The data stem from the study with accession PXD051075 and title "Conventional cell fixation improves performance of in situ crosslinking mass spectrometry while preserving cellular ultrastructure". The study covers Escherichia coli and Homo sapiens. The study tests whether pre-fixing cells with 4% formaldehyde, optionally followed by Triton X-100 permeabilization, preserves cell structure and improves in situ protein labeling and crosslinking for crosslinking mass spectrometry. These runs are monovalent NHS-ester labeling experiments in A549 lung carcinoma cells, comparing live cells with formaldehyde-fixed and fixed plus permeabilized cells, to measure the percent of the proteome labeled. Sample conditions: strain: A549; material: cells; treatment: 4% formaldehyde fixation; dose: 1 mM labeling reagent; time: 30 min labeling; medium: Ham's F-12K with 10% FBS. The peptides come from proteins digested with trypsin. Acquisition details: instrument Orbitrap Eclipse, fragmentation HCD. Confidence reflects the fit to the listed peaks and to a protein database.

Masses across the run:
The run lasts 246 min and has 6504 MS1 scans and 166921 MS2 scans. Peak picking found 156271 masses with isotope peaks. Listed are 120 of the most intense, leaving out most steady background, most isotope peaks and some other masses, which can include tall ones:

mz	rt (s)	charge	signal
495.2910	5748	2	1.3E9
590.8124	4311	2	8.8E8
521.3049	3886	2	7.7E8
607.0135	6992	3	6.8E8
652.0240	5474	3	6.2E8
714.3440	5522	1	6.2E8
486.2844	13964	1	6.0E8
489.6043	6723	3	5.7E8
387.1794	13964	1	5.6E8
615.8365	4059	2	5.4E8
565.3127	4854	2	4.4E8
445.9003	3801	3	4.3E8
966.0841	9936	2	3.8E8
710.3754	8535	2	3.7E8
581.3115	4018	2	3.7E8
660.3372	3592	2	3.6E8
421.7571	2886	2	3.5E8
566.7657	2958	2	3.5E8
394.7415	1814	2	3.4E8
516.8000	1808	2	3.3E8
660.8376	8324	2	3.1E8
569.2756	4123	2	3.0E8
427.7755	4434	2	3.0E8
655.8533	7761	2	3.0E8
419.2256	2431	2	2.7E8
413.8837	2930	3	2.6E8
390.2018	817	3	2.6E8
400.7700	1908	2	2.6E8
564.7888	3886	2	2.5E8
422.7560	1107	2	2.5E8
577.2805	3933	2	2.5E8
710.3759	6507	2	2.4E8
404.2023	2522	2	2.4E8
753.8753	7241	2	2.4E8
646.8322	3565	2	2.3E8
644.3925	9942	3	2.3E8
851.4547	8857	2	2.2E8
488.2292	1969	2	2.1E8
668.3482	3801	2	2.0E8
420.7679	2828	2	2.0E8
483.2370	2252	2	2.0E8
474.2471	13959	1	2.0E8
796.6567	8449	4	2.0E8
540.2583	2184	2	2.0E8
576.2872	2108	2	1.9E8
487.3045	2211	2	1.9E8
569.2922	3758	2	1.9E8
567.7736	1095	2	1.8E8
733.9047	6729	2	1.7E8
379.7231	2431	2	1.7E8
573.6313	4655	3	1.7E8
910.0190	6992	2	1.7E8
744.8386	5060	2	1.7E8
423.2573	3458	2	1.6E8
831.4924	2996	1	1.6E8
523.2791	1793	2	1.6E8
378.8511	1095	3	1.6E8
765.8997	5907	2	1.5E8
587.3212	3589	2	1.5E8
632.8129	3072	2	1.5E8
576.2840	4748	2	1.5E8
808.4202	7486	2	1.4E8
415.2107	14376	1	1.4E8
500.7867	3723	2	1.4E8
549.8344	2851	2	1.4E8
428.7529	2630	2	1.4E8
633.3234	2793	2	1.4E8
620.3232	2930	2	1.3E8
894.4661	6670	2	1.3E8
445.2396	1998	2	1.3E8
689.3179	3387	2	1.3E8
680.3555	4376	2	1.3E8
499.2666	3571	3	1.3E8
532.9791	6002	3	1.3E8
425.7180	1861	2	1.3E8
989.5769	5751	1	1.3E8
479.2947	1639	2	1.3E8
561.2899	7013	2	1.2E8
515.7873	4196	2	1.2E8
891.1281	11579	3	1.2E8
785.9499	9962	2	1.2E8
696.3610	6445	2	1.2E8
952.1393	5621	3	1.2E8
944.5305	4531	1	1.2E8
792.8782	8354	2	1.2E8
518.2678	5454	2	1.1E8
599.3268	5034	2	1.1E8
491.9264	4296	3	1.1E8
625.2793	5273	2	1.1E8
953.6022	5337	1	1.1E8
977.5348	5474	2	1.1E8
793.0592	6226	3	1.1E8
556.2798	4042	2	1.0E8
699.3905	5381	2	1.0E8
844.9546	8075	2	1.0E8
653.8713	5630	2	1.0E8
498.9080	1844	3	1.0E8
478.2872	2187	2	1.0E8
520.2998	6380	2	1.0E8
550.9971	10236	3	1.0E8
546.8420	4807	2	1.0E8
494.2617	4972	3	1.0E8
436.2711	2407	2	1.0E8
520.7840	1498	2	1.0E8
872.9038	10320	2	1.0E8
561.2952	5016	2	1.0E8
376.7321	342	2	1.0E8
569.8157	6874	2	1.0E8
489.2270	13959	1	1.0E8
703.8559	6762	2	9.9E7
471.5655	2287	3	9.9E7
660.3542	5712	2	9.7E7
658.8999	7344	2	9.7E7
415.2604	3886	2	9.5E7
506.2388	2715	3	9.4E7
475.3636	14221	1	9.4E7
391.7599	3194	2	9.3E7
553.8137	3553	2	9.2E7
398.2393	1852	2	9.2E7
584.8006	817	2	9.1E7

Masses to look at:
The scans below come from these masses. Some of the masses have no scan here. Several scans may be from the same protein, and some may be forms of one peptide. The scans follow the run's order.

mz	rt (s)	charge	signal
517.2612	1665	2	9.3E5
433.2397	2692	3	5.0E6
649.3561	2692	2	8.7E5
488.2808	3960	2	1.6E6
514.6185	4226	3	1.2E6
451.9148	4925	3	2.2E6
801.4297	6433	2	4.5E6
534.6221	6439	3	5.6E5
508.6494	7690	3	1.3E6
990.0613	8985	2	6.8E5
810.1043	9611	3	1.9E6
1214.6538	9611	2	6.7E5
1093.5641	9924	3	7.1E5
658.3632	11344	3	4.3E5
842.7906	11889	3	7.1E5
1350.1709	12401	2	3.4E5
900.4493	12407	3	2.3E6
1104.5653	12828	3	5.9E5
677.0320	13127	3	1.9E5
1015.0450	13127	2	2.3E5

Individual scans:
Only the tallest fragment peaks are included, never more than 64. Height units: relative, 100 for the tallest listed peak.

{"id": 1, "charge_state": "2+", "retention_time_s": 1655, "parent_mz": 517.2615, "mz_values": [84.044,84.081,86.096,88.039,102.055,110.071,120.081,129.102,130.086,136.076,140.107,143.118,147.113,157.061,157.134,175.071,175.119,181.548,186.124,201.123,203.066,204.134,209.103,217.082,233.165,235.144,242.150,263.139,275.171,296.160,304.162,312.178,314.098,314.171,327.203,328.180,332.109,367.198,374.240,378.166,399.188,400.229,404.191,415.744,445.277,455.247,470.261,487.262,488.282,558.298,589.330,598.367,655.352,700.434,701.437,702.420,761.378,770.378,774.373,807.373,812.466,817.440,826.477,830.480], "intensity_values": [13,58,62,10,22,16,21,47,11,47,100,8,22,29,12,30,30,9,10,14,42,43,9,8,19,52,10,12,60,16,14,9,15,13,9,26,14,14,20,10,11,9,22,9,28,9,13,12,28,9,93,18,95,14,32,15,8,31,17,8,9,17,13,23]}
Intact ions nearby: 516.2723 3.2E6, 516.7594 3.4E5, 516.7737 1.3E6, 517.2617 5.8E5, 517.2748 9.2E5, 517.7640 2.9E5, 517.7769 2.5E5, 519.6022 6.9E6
Rank 1: ESDITK[Propionyl]ER
Chance of being right: 0.90
From: T-complex protein 1 subunit alpha (TCP1, P17987)
Peak annotations:
* 84.044 = E-H2O immonium
* 86.096 = L/I immonium
* 88.039 = D immonium
* 102.055 = a1+
* 175.119 = y1+
* 217.082 = b2+
* 304.162 = y2+
* 314.098 = b3-H2O+
* 332.109 = b3+
* 488.282 = y3+
* 589.330 = y4+
* 702.420 = y5+
* 817.440 = y6+

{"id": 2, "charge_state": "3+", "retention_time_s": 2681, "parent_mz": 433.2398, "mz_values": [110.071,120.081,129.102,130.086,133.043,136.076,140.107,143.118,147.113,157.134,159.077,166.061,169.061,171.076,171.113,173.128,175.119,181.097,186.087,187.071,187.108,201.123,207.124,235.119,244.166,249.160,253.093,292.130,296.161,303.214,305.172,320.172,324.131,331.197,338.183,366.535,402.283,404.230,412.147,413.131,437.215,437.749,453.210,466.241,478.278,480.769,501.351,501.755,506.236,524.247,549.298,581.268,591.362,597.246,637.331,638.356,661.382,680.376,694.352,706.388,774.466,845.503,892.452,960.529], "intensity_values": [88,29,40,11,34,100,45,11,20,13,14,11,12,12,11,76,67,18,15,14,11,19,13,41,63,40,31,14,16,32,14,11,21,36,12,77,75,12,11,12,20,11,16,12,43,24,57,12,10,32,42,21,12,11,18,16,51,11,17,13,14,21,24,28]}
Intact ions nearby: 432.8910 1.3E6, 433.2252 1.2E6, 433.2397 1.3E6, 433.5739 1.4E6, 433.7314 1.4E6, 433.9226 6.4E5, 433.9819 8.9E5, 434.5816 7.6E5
Rank 1: SLHDALC[Carbamidomethyl]VVKR
Chance of being right: 0.99
From: T-complex protein 1 subunit alpha (TCP1, P17987)
Peak annotations:
* 110.071 = H immonium
* 133.043 = C(cam) immonium
* 159.077 = int. DA-CO
* 173.128 = a2+
* 175.119 = y1+
* 187.071 = int. DA
* 201.123 = b2+
* 253.093 = int. HD
* 303.214 = y2+
* 320.172 = b3-H2O+
* 324.131 = int. HDA
* 331.197 = y5++
* 338.183 = b3+
* 366.535 = y9+++
* 402.283 = y3+
* 404.230 = y10+++
* 437.215 = int. LHDA
* 453.210 = b4+
* 480.769 = y8++
* 501.351 = y4+
* 506.236 = b5-H2O+
* 524.247 = b5+
* 549.298 = y9++
* 637.331 = b6+
* 661.382 = y5+
* 774.466 = y6+
* 845.503 = y7+
* 960.529 = y8+
Looks chimeric with: IYQGEDLPHPK/3 at m/z 432.89, with y1+ 147.113, y2+ 244.166, y4+ 478.278, y5+ 591.362, y6+ 706.388, y8+ 892.452

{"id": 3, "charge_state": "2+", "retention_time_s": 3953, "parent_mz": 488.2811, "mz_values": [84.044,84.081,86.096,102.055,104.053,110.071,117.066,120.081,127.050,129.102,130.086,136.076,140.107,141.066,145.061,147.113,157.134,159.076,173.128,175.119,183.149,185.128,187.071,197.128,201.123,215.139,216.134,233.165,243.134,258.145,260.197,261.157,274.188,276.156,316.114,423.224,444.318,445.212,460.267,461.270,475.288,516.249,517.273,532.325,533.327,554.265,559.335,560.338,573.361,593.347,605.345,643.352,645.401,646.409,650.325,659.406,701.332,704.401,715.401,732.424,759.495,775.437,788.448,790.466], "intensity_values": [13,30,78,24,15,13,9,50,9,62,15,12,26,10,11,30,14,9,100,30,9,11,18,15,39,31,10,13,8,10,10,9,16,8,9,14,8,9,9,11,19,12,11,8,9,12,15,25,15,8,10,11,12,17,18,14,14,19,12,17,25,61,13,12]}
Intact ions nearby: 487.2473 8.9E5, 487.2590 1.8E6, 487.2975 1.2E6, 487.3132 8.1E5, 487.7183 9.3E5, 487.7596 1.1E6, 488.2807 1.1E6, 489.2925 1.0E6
Rank 1: SLAMEK[Propionyl]IK
Chance of being right: 0.90
From: Cytosolic purine 5'-nucleotidase (NT5C2, P49902)
Peak annotations:
* 84.044 = E-H2O immonium
* 84.081 = K-NH3 immonium
* 86.096 = L/I immonium
* 102.055 = E immonium
* 104.053 = M immonium
* 129.102 = y1-H2O+
* 130.086 = y1-NH3+
* 147.113 = y1+
* 173.128 = a2+
* 201.123 = b2+
* 260.197 = y2+
* 444.318 = y3+
* 445.212 = int. MEK[Propionyl]
* 516.249 = int. AMEK[Propionyl]
* 573.361 = y4+
* 704.401 = y5+
* 775.437 = y6+

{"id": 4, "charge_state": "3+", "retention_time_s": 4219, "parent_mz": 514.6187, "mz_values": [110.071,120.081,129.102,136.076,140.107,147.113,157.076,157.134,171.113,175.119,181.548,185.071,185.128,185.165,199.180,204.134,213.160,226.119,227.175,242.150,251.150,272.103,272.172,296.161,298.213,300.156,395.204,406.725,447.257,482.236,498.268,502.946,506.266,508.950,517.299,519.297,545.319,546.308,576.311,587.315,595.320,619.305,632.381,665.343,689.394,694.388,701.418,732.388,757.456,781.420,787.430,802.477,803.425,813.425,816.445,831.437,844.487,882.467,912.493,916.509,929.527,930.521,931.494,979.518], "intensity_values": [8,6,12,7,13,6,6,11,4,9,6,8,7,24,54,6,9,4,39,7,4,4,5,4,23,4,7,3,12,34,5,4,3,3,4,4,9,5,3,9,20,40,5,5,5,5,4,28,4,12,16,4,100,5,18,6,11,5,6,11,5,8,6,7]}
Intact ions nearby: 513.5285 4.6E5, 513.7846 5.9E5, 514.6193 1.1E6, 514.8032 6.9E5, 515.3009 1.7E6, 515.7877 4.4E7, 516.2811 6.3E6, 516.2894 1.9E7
Rank 1: QK[Propionyl]IHPTSVISGYR
Chance of being right: 0.85
From: T-complex protein 1 subunit alpha (TCP1, P17987)
Peak annotations:
* 110.071 = H immonium
* 136.076 = Y immonium
* 175.119 = y1+
* 296.161 = b2-NH3+
* 395.204 = y3+
* 482.236 = y4+
* 545.319 = b4-H2O+
* 546.308 = b4-NH3+
* 595.320 = y5+
* 694.388 = y6+
* 781.420 = y7+
* 831.437 = b7-NH3+
* 882.467 = y8+
* 929.527 = b8-H2O+
* 979.518 = y9+

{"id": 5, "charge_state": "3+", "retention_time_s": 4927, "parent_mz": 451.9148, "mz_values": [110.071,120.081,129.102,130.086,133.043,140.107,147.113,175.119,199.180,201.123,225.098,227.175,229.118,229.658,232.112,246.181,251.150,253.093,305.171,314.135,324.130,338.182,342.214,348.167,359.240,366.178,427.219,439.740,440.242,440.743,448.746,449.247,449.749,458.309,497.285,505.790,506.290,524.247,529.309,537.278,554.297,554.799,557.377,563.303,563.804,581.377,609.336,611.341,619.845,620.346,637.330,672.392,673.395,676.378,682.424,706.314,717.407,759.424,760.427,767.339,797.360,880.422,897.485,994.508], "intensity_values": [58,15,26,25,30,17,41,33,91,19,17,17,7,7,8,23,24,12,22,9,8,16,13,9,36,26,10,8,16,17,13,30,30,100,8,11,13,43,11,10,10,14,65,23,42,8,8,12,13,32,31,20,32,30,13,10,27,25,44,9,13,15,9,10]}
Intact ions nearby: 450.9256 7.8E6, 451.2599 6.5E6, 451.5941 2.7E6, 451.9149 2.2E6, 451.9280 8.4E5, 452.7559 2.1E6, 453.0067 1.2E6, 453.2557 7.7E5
Compared with scan 2, this peptide measures about 56.02 Da heavier. Shared peaks include that scan's b2+, b3+, b5+, b6+ and y1+. Moved by the same mass: that scan's y2+ to 359.240, y3+ to 458.309, y4+ to 557.377, y5+ to 717.407.
Rank 1: SLHDALC[Carbamidomethyl]VVK[Propionyl]R
Chance of being right: 0.90
From: T-complex protein 1 subunit alpha (TCP1, P17987)
Peak annotations:
* 110.071 = H immonium
* 133.043 = C(cam) immonium
* 175.119 = y1+
* 201.123 = b2+
* 229.658 = y3++
* 324.130 = int. HDA
* 338.182 = b3+
* 342.214 = y2-NH3+
* 359.240 = y2+
* 366.178 = int. LHD
* 458.309 = y3+
* 524.247 = b5+
* 557.377 = y4+
* 609.336 = a6+
* 637.330 = b6+
* 717.407 = y5+
* 797.360 = b7+

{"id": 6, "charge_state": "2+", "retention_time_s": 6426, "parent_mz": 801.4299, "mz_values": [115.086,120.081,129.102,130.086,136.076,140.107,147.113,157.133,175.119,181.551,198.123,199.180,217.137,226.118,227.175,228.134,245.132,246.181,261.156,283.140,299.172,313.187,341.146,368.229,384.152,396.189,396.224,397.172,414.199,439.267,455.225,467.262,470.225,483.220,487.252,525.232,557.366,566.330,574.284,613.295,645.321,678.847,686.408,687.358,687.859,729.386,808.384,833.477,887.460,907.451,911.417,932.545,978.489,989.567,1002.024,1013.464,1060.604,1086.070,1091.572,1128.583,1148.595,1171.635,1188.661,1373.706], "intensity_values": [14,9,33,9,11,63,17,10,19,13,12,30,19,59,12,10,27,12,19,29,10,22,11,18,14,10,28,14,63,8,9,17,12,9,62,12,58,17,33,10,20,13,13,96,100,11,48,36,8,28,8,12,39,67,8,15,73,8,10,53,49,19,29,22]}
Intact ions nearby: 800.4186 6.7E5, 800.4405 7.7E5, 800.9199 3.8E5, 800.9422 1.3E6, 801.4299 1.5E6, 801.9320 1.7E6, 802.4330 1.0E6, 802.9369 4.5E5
Rank 1: DNK[Propionyl]QAGVFEPTIVK
Chance of being right: 0.90
From: T-complex protein 1 subunit alpha (TCP1, P17987)
Peak annotations:
* 120.081 = F immonium
* 129.102 = y1-H2O+
* 130.086 = y1-NH3+
* 147.113 = y1+
* 228.134 = int. AGV
* 246.181 = y2+
* 396.189 = b3-H2O+
* 397.172 = b3-NH3+
* 414.199 = b3+
* 525.232 = b4-NH3+
* 557.366 = y5+
* 613.295 = b5+
* 678.847 = b12++
* 686.408 = y6+
* 833.477 = y7+
* 932.545 = y8+
* 989.567 = y9+
* 1060.604 = y10+
* 1171.635 = y11-NH3+
* 1188.661 = y11+

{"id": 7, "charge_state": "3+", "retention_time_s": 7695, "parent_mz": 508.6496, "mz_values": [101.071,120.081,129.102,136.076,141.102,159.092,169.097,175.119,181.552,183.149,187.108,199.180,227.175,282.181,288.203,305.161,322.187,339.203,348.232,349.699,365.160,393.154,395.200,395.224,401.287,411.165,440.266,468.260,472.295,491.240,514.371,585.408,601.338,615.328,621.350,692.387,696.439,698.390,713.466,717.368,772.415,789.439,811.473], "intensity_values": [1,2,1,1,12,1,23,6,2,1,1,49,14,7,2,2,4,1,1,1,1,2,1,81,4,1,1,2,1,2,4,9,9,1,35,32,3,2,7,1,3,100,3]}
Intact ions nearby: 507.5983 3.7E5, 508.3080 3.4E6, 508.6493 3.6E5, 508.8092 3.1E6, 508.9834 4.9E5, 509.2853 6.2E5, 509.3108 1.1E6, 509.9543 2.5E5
Rank 1: KLMVEPLQAILIR
Chance of being right: 0.90
From: Cullin-2 (CUL2, Q13617)
Peak annotations:
* 101.071 = Q immonium
* 175.119 = y1+
* 288.203 = y2+
* 349.699 = b6++
* 401.287 = y3+
* 472.295 = b4+
* 514.371 = y4+
* 585.408 = y5+
* 601.338 = b5+
* 696.439 = y6-NH3+
* 698.390 = b6+
* 713.466 = y6+
* 811.473 = b7+

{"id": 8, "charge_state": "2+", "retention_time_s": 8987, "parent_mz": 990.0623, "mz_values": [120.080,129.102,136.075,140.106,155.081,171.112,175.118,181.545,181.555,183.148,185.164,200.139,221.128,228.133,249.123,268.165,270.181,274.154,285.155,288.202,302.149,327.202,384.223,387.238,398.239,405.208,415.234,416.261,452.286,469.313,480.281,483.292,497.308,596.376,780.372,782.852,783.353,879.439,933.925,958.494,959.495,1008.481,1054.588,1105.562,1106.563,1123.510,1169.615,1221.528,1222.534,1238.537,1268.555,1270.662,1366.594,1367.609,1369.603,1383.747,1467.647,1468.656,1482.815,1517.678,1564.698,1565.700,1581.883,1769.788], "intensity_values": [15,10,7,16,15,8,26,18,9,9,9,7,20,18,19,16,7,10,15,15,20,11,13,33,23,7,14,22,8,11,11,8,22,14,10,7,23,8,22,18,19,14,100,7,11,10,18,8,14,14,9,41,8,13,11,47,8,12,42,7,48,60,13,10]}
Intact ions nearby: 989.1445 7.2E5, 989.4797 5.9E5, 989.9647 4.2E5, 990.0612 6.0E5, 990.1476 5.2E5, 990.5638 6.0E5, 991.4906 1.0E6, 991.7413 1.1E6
Rank 1: LGVQVVITDPEK[Propionyl]LDQIR
Chance of being right: 0.90
From: T-complex protein 1 subunit alpha (TCP1, P17987)
Peak annotations:
* 171.112 = b2+
* 175.118 = y1+
* 270.181 = b3+
* 285.155 = int. GVQ
* 288.202 = y2+
* 327.202 = int. VQV
* 384.223 = int. GVQV
* 398.239 = b4+
* 416.261 = y3+
* 469.313 = a5+
* 480.281 = b5-NH3+
* 497.308 = b5+
* 596.376 = b6+
* 1054.588 = y8+
* 1169.615 = y9+
* 1270.662 = y10+
* 1383.747 = y11+
* 1482.815 = y12+
* 1581.883 = y13+

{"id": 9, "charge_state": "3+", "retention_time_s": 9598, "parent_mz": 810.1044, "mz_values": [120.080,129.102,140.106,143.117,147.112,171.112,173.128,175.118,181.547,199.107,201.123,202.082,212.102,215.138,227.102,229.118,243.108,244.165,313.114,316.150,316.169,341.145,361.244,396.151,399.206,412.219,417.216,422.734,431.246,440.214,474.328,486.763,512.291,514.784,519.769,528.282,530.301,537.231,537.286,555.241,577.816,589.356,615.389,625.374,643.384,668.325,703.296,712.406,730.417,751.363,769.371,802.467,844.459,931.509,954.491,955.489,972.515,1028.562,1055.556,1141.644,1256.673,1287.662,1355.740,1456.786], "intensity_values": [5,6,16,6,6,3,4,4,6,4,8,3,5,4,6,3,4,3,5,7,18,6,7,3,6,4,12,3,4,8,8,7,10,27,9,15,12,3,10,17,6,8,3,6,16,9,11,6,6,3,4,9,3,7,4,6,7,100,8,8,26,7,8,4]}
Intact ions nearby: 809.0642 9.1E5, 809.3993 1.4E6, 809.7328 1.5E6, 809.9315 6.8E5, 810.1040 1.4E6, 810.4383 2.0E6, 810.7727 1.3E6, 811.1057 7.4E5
Rank 1: MK[Propionyl]TILSNQTVDIPENVDITLK
Chance of being right: 0.90
From: Large ribosomal subunit protein uL6 (RPL9, P32969)
Peak annotations:
* 129.102 = y1-H2O+
* 147.112 = y1+
* 173.128 = int. LS-CO
* 199.107 = int. PE-CO
* 201.123 = int. LS
* 202.082 = int. SN
* 215.138 = int. TI
* 227.102 = int. PE
* 229.118 = int. DI
* 243.108 = int. NQ
* 316.150 = int. TVD
* 316.169 = b2+
* 341.145 = int. PEN
* 361.244 = y3+
* 399.206 = b3-H2O+
* 417.216 = b3+
* 422.734 = b7++
* 440.214 = int. PENV
* 474.328 = y4+
* 486.763 = b8++
* 512.291 = b4-H2O+
* 514.784 = y9++
* 528.282 = b9-H2O++
* 530.301 = b4+
* 537.286 = b9++
* 555.241 = int. PENVD
* 577.816 = b10-H2O++
* 589.356 = y5+
* 615.389 = a5+
* 625.374 = b5-H2O+
* 643.384 = b5+
* 668.325 = int. PENVDI
* 712.406 = b6-H2O+
* 730.417 = b6+
* 802.467 = y7+
* 844.459 = b7+
* 931.509 = y8+
* 955.489 = b8-NH3+
* 972.515 = b8+
* 1028.562 = y9+
* 1055.556 = b9-H2O+
* 1141.644 = y10+
* 1256.673 = y11+
* 1287.662 = b11+
* 1355.740 = y12+
* 1456.786 = y13+

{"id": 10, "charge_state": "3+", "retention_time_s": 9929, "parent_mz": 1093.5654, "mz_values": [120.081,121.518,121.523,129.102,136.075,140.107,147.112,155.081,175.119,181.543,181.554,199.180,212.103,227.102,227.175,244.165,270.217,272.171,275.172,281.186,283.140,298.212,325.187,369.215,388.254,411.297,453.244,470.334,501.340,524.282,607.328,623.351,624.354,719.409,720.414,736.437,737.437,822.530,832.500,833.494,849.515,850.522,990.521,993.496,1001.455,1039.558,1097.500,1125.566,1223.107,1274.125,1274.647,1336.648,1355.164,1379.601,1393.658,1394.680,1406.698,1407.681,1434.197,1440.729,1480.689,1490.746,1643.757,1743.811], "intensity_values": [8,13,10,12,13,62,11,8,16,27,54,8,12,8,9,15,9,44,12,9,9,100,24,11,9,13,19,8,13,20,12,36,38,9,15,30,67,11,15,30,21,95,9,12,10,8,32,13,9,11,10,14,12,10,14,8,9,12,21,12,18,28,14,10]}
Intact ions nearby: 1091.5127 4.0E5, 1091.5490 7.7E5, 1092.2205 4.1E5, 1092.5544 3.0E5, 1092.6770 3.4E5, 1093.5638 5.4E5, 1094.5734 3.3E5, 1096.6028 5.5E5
Rank 1: LK[Propionyl]IGTYTGPLQHGIVYSGGSSDTIC[Carbamidomethyl]DLLGAK picked at isotope +1
Chance of being right: 0.40
From: Cytosolic purine 5'-nucleotidase (NT5C2, P49902), if the peptide is right
Peak annotations:
* 129.102 = y1-H2O+
* 136.075 = Y immonium
* 147.112 = y1+
* 270.217 = a2+
* 275.172 = y3+
* 281.186 = b2-NH3+
* 298.212 = b2+
* 369.215 = int. TGPL
* 388.254 = y4+
* 411.297 = b3+
* 501.340 = y5+
* 990.521 = y9+
* 1223.107 = y24++
* 1336.648 = y13+
* 1355.164 = y26++
* 1393.658 = y14+
* 1434.197 = y28++
* 1480.689 = y15+
* 1490.746 = y29++
* 1643.757 = y16+

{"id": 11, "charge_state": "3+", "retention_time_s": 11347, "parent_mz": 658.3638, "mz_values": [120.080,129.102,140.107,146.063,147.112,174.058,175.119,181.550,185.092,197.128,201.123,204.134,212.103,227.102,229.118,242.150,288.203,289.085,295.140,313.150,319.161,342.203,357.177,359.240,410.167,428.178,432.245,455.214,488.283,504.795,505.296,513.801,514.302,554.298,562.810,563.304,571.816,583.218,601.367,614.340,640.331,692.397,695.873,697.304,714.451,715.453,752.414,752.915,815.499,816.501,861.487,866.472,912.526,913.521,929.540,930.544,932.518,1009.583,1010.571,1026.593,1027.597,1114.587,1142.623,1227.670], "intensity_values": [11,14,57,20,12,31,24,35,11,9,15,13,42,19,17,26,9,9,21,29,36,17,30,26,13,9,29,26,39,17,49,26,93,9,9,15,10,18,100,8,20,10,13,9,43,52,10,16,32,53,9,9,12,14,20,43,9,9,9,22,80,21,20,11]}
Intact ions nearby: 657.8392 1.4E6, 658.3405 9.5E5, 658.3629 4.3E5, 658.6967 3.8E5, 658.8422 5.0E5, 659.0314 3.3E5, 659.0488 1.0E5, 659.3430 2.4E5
Rank 1: GK[Propionyl]DILYIGDHIFGDILK
Chance of being right: 0.40
From: Cytosolic purine 5'-nucleotidase (NT5C2, P49902), if the peptide is right
Peak annotations:
* 120.080 = F immonium
* 129.102 = y1-H2O+
* 147.112 = y1+
* 242.150 = b2+
* 357.177 = b3+
* 614.340 = y11++
* 692.397 = y6+
* 695.873 = y12++
* 752.414 = y13++
* 752.915 = y13++ isotope
* 866.472 = y15++
* 1114.587 = y10+
* 1227.670 = y11+

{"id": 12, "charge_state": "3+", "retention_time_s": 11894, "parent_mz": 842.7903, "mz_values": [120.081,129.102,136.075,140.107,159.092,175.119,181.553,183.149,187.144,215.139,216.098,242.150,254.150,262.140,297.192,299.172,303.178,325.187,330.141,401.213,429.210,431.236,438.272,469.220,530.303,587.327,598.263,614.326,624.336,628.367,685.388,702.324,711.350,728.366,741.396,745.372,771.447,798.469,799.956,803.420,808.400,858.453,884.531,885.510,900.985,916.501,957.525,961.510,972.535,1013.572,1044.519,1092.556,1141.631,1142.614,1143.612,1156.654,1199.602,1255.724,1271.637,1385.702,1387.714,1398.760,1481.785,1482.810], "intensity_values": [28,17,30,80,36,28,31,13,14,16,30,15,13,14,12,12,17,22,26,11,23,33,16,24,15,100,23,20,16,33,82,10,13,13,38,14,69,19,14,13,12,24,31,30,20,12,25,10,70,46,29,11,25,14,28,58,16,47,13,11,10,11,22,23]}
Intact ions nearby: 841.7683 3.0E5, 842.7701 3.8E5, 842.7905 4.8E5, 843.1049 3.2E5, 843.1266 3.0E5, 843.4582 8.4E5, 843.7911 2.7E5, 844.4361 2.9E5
Rank 1: SQNVMAAASIANIVK[Propionyl]SSLGPVGLDK
Chance of being right: 0.90
From: T-complex protein 1 subunit alpha (TCP1, P17987)
Peak annotations:
* 129.102 = y1-H2O+
* 216.098 = b2+
* 254.150 = int. GPV
* 262.140 = y2+
* 299.172 = int. IAN
* 330.141 = b3+
* 401.213 = a4+
* 429.210 = b4+
* 628.367 = y6+
* 685.388 = y7+
* 702.324 = b7+
* 798.469 = y8+
* 885.510 = y9+
* 972.535 = y10+
* 1044.519 = b11+
* 1156.654 = y11+
* 1255.724 = y12+
* 1271.637 = b13+

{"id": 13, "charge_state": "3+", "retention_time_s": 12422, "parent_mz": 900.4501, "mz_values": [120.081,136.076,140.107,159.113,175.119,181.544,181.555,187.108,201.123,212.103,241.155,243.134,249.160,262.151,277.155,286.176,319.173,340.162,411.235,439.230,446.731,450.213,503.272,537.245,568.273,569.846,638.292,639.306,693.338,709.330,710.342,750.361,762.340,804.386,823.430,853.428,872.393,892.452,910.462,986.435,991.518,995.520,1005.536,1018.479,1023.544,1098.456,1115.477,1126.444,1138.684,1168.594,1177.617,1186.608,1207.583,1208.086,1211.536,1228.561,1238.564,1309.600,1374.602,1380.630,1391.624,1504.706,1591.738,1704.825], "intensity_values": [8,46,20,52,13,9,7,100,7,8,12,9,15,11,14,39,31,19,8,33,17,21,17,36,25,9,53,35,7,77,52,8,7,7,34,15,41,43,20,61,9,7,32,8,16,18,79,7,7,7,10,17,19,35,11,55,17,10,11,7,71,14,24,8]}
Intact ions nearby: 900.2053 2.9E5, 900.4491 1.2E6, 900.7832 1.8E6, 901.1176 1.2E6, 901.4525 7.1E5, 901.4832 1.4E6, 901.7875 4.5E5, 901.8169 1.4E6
Rank 1: SVVPGGGAVEAALSIYLENYATSMGSR
Chance of being right: 0.99
From: T-complex protein 1 subunit alpha (TCP1, P17987)
Peak annotations:
* 136.076 = Y immonium
* 159.113 = a2+
* 175.119 = y1+
* 187.108 = b2+
* 201.123 = int. LS
* 212.103 = int. PGG
* 243.134 = int. LE
* 249.160 = int. IY-CO
* 262.151 = y2+
* 277.155 = int. IY
* 286.176 = b3+
* 319.173 = y3+
* 340.162 = int. PGGGA
* 439.230 = int. PGGGAV
* 450.213 = y4+
* 537.245 = y5+
* 638.292 = y6+
* 709.330 = y7+
* 872.393 = y8+
* 986.435 = y9+
* 995.520 = b12+
* 1098.456 = y10-NH3+
* 1115.477 = y10+
* 1177.617 = b14-H2O+
* 1207.583 = y24++
* 1208.086 = y24++ isotope
* 1211.536 = y11-NH3+
* 1228.561 = y11+
* 1374.602 = y12-NH3+
* 1391.624 = y12+
* 1504.706 = y13+
* 1591.738 = y14+
* 1704.825 = y15+

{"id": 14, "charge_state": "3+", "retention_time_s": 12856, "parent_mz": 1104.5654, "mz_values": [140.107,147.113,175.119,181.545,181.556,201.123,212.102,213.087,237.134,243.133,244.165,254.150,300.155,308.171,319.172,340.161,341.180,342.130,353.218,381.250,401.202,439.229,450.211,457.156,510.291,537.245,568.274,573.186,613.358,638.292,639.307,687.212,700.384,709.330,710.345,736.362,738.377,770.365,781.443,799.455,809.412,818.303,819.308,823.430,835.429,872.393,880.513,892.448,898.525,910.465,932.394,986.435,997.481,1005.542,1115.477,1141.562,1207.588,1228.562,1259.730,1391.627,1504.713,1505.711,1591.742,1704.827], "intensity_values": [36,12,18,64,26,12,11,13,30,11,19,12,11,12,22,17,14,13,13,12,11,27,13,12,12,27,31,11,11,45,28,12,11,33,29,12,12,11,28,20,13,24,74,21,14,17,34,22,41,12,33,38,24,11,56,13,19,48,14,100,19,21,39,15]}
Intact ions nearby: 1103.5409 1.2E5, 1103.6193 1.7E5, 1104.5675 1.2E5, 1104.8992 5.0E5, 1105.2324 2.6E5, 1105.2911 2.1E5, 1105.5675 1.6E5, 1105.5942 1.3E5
Compared with scan 13, the neutral mass is about 612.35 Da heavier. Recurring here: scan 13's y9+, y10+, y11+, y12+, y13+, y14+, y15+ and y24++. Shifted by that mass: that scan's b2+ to 799.455 (b7+ here), b3+ to 898.525 (b8+ here).
Rank 1: VLESK[Propionyl]SVVPGGGAVEAALSIYLENYATSMGSR
Chance of being right: 0.90
From: T-complex protein 1 subunit alpha (TCP1, P17987)
Peak annotations:
* 175.119 = y1+
* 201.123 = int. LS
* 212.102 = int. PGG
* 243.133 = int. LE
* 254.150 = int. VPG
* 300.155 = int. AVE
* 319.172 = y3+
* 340.161 = int. PGGGA
* 353.218 = int. VVPG
* 401.202 = int. ESK[Propionyl]
* 439.229 = int. PGGGAV
* 450.211 = y4+
* 537.245 = y5+
* 613.358 = b5+
* 638.292 = y6+
* 700.384 = b6+
* 709.330 = y7+
* 781.443 = b7-H2O+
* 799.455 = b7+
* 872.393 = y8+
* 880.513 = b8-H2O+
* 898.525 = b8+
* 986.435 = y9+
* 1115.477 = y10+
* 1207.588 = y24++
* 1228.562 = y11+
* 1391.627 = y12+
* 1504.713 = y13+
* 1505.711 = y13+ isotope
* 1591.742 = y14+
* 1704.827 = y15+

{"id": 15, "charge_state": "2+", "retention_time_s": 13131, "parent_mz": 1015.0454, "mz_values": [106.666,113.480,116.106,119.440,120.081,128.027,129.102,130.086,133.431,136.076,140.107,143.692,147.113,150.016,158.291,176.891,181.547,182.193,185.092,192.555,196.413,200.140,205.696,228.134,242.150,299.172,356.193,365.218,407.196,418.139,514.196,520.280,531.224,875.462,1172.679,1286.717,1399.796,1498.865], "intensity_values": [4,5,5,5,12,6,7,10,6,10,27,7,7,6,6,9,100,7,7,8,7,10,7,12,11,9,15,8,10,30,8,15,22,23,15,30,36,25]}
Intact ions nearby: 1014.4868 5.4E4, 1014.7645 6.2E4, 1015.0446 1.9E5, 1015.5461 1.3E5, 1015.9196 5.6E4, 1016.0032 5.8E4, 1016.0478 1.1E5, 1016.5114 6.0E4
Rank 1: DGMNIVLNK[Propionyl]INQILMEK
Chance of being right: 0.90
From: Integrator complex subunit 3 (INTS3, Q68E01)
Peak annotations:
* 129.102 = y1-H2O+
* 130.086 = y1-NH3+
* 147.113 = y1+
* 200.140 = int. NI-CO
* 228.134 = int. NI
* 242.150 = int. QI
* 299.172 = int. NK[Propionyl]
* 356.193 = int. INQ
* 407.196 = y3+
* 418.139 = b4+
* 514.196 = b5-NH3+
* 520.280 = y4+
* 531.224 = b5+
* 875.462 = y7+
* 1172.679 = y9+
* 1286.717 = y10+
* 1399.796 = y11+
* 1498.865 = y12+

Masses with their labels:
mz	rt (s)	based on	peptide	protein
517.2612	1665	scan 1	ESDITK[Propionyl]ER	TCP1
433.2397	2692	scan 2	SLHDALC[Carbamidomethyl]VVKR	TCP1
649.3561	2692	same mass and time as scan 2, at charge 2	SLHDALC[Carbamidomethyl]VVKR	TCP1
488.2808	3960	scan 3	SLAMEK[Propionyl]IK	NT5C2
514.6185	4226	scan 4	QK[Propionyl]IHPTSVISGYR	TCP1
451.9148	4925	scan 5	SLHDALC[Carbamidomethyl]VVK[Propionyl]R	TCP1
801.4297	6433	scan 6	DNK[Propionyl]QAGVFEPTIVK	TCP1
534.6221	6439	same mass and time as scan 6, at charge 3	DNK[Propionyl]QAGVFEPTIVK	TCP1
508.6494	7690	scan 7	KLMVEPLQAILIR	CUL2
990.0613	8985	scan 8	LGVQVVITDPEK[Propionyl]LDQIR	TCP1
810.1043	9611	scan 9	MK[Propionyl]TILSNQTVDIPENVDITLK	RPL9
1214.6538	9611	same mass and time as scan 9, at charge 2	MK[Propionyl]TILSNQTVDIPENVDITLK	RPL9
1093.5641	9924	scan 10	LK[Propionyl]IGTYTGPLQHGIVYSGGSSDTIC[Carbamidomethyl]DLLGAK picked at isotope +1 (only a guess)	NT5C2, if the peptide is right
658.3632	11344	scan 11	GK[Propionyl]DILYIGDHIFGDILK (only a guess)	NT5C2, if the peptide is right
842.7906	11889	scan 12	SQNVMAAASIANIVK[Propionyl]SSLGPVGLDK	TCP1
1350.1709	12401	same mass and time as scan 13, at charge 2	SVVPGGGAVEAALSIYLENYATSMGSR	TCP1
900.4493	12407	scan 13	SVVPGGGAVEAALSIYLENYATSMGSR	TCP1
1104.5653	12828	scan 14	VLESK[Propionyl]SVVPGGGAVEAALSIYLENYATSMGSR	TCP1
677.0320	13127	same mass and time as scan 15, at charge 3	DGMNIVLNK[Propionyl]INQILMEK	INTS3
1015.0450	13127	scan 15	DGMNIVLNK[Propionyl]INQILMEK	INTS3

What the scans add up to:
- Scans 1, 2, 4, 5, 6, 8, 12, 13 and 14: 8 peptides of T-complex protein 1 subunit alpha (TCP1, P17987). These scans cover residues 19-43, 110-122, 248-264, 267-274, 391-433 and 497-510 of its 556 residues.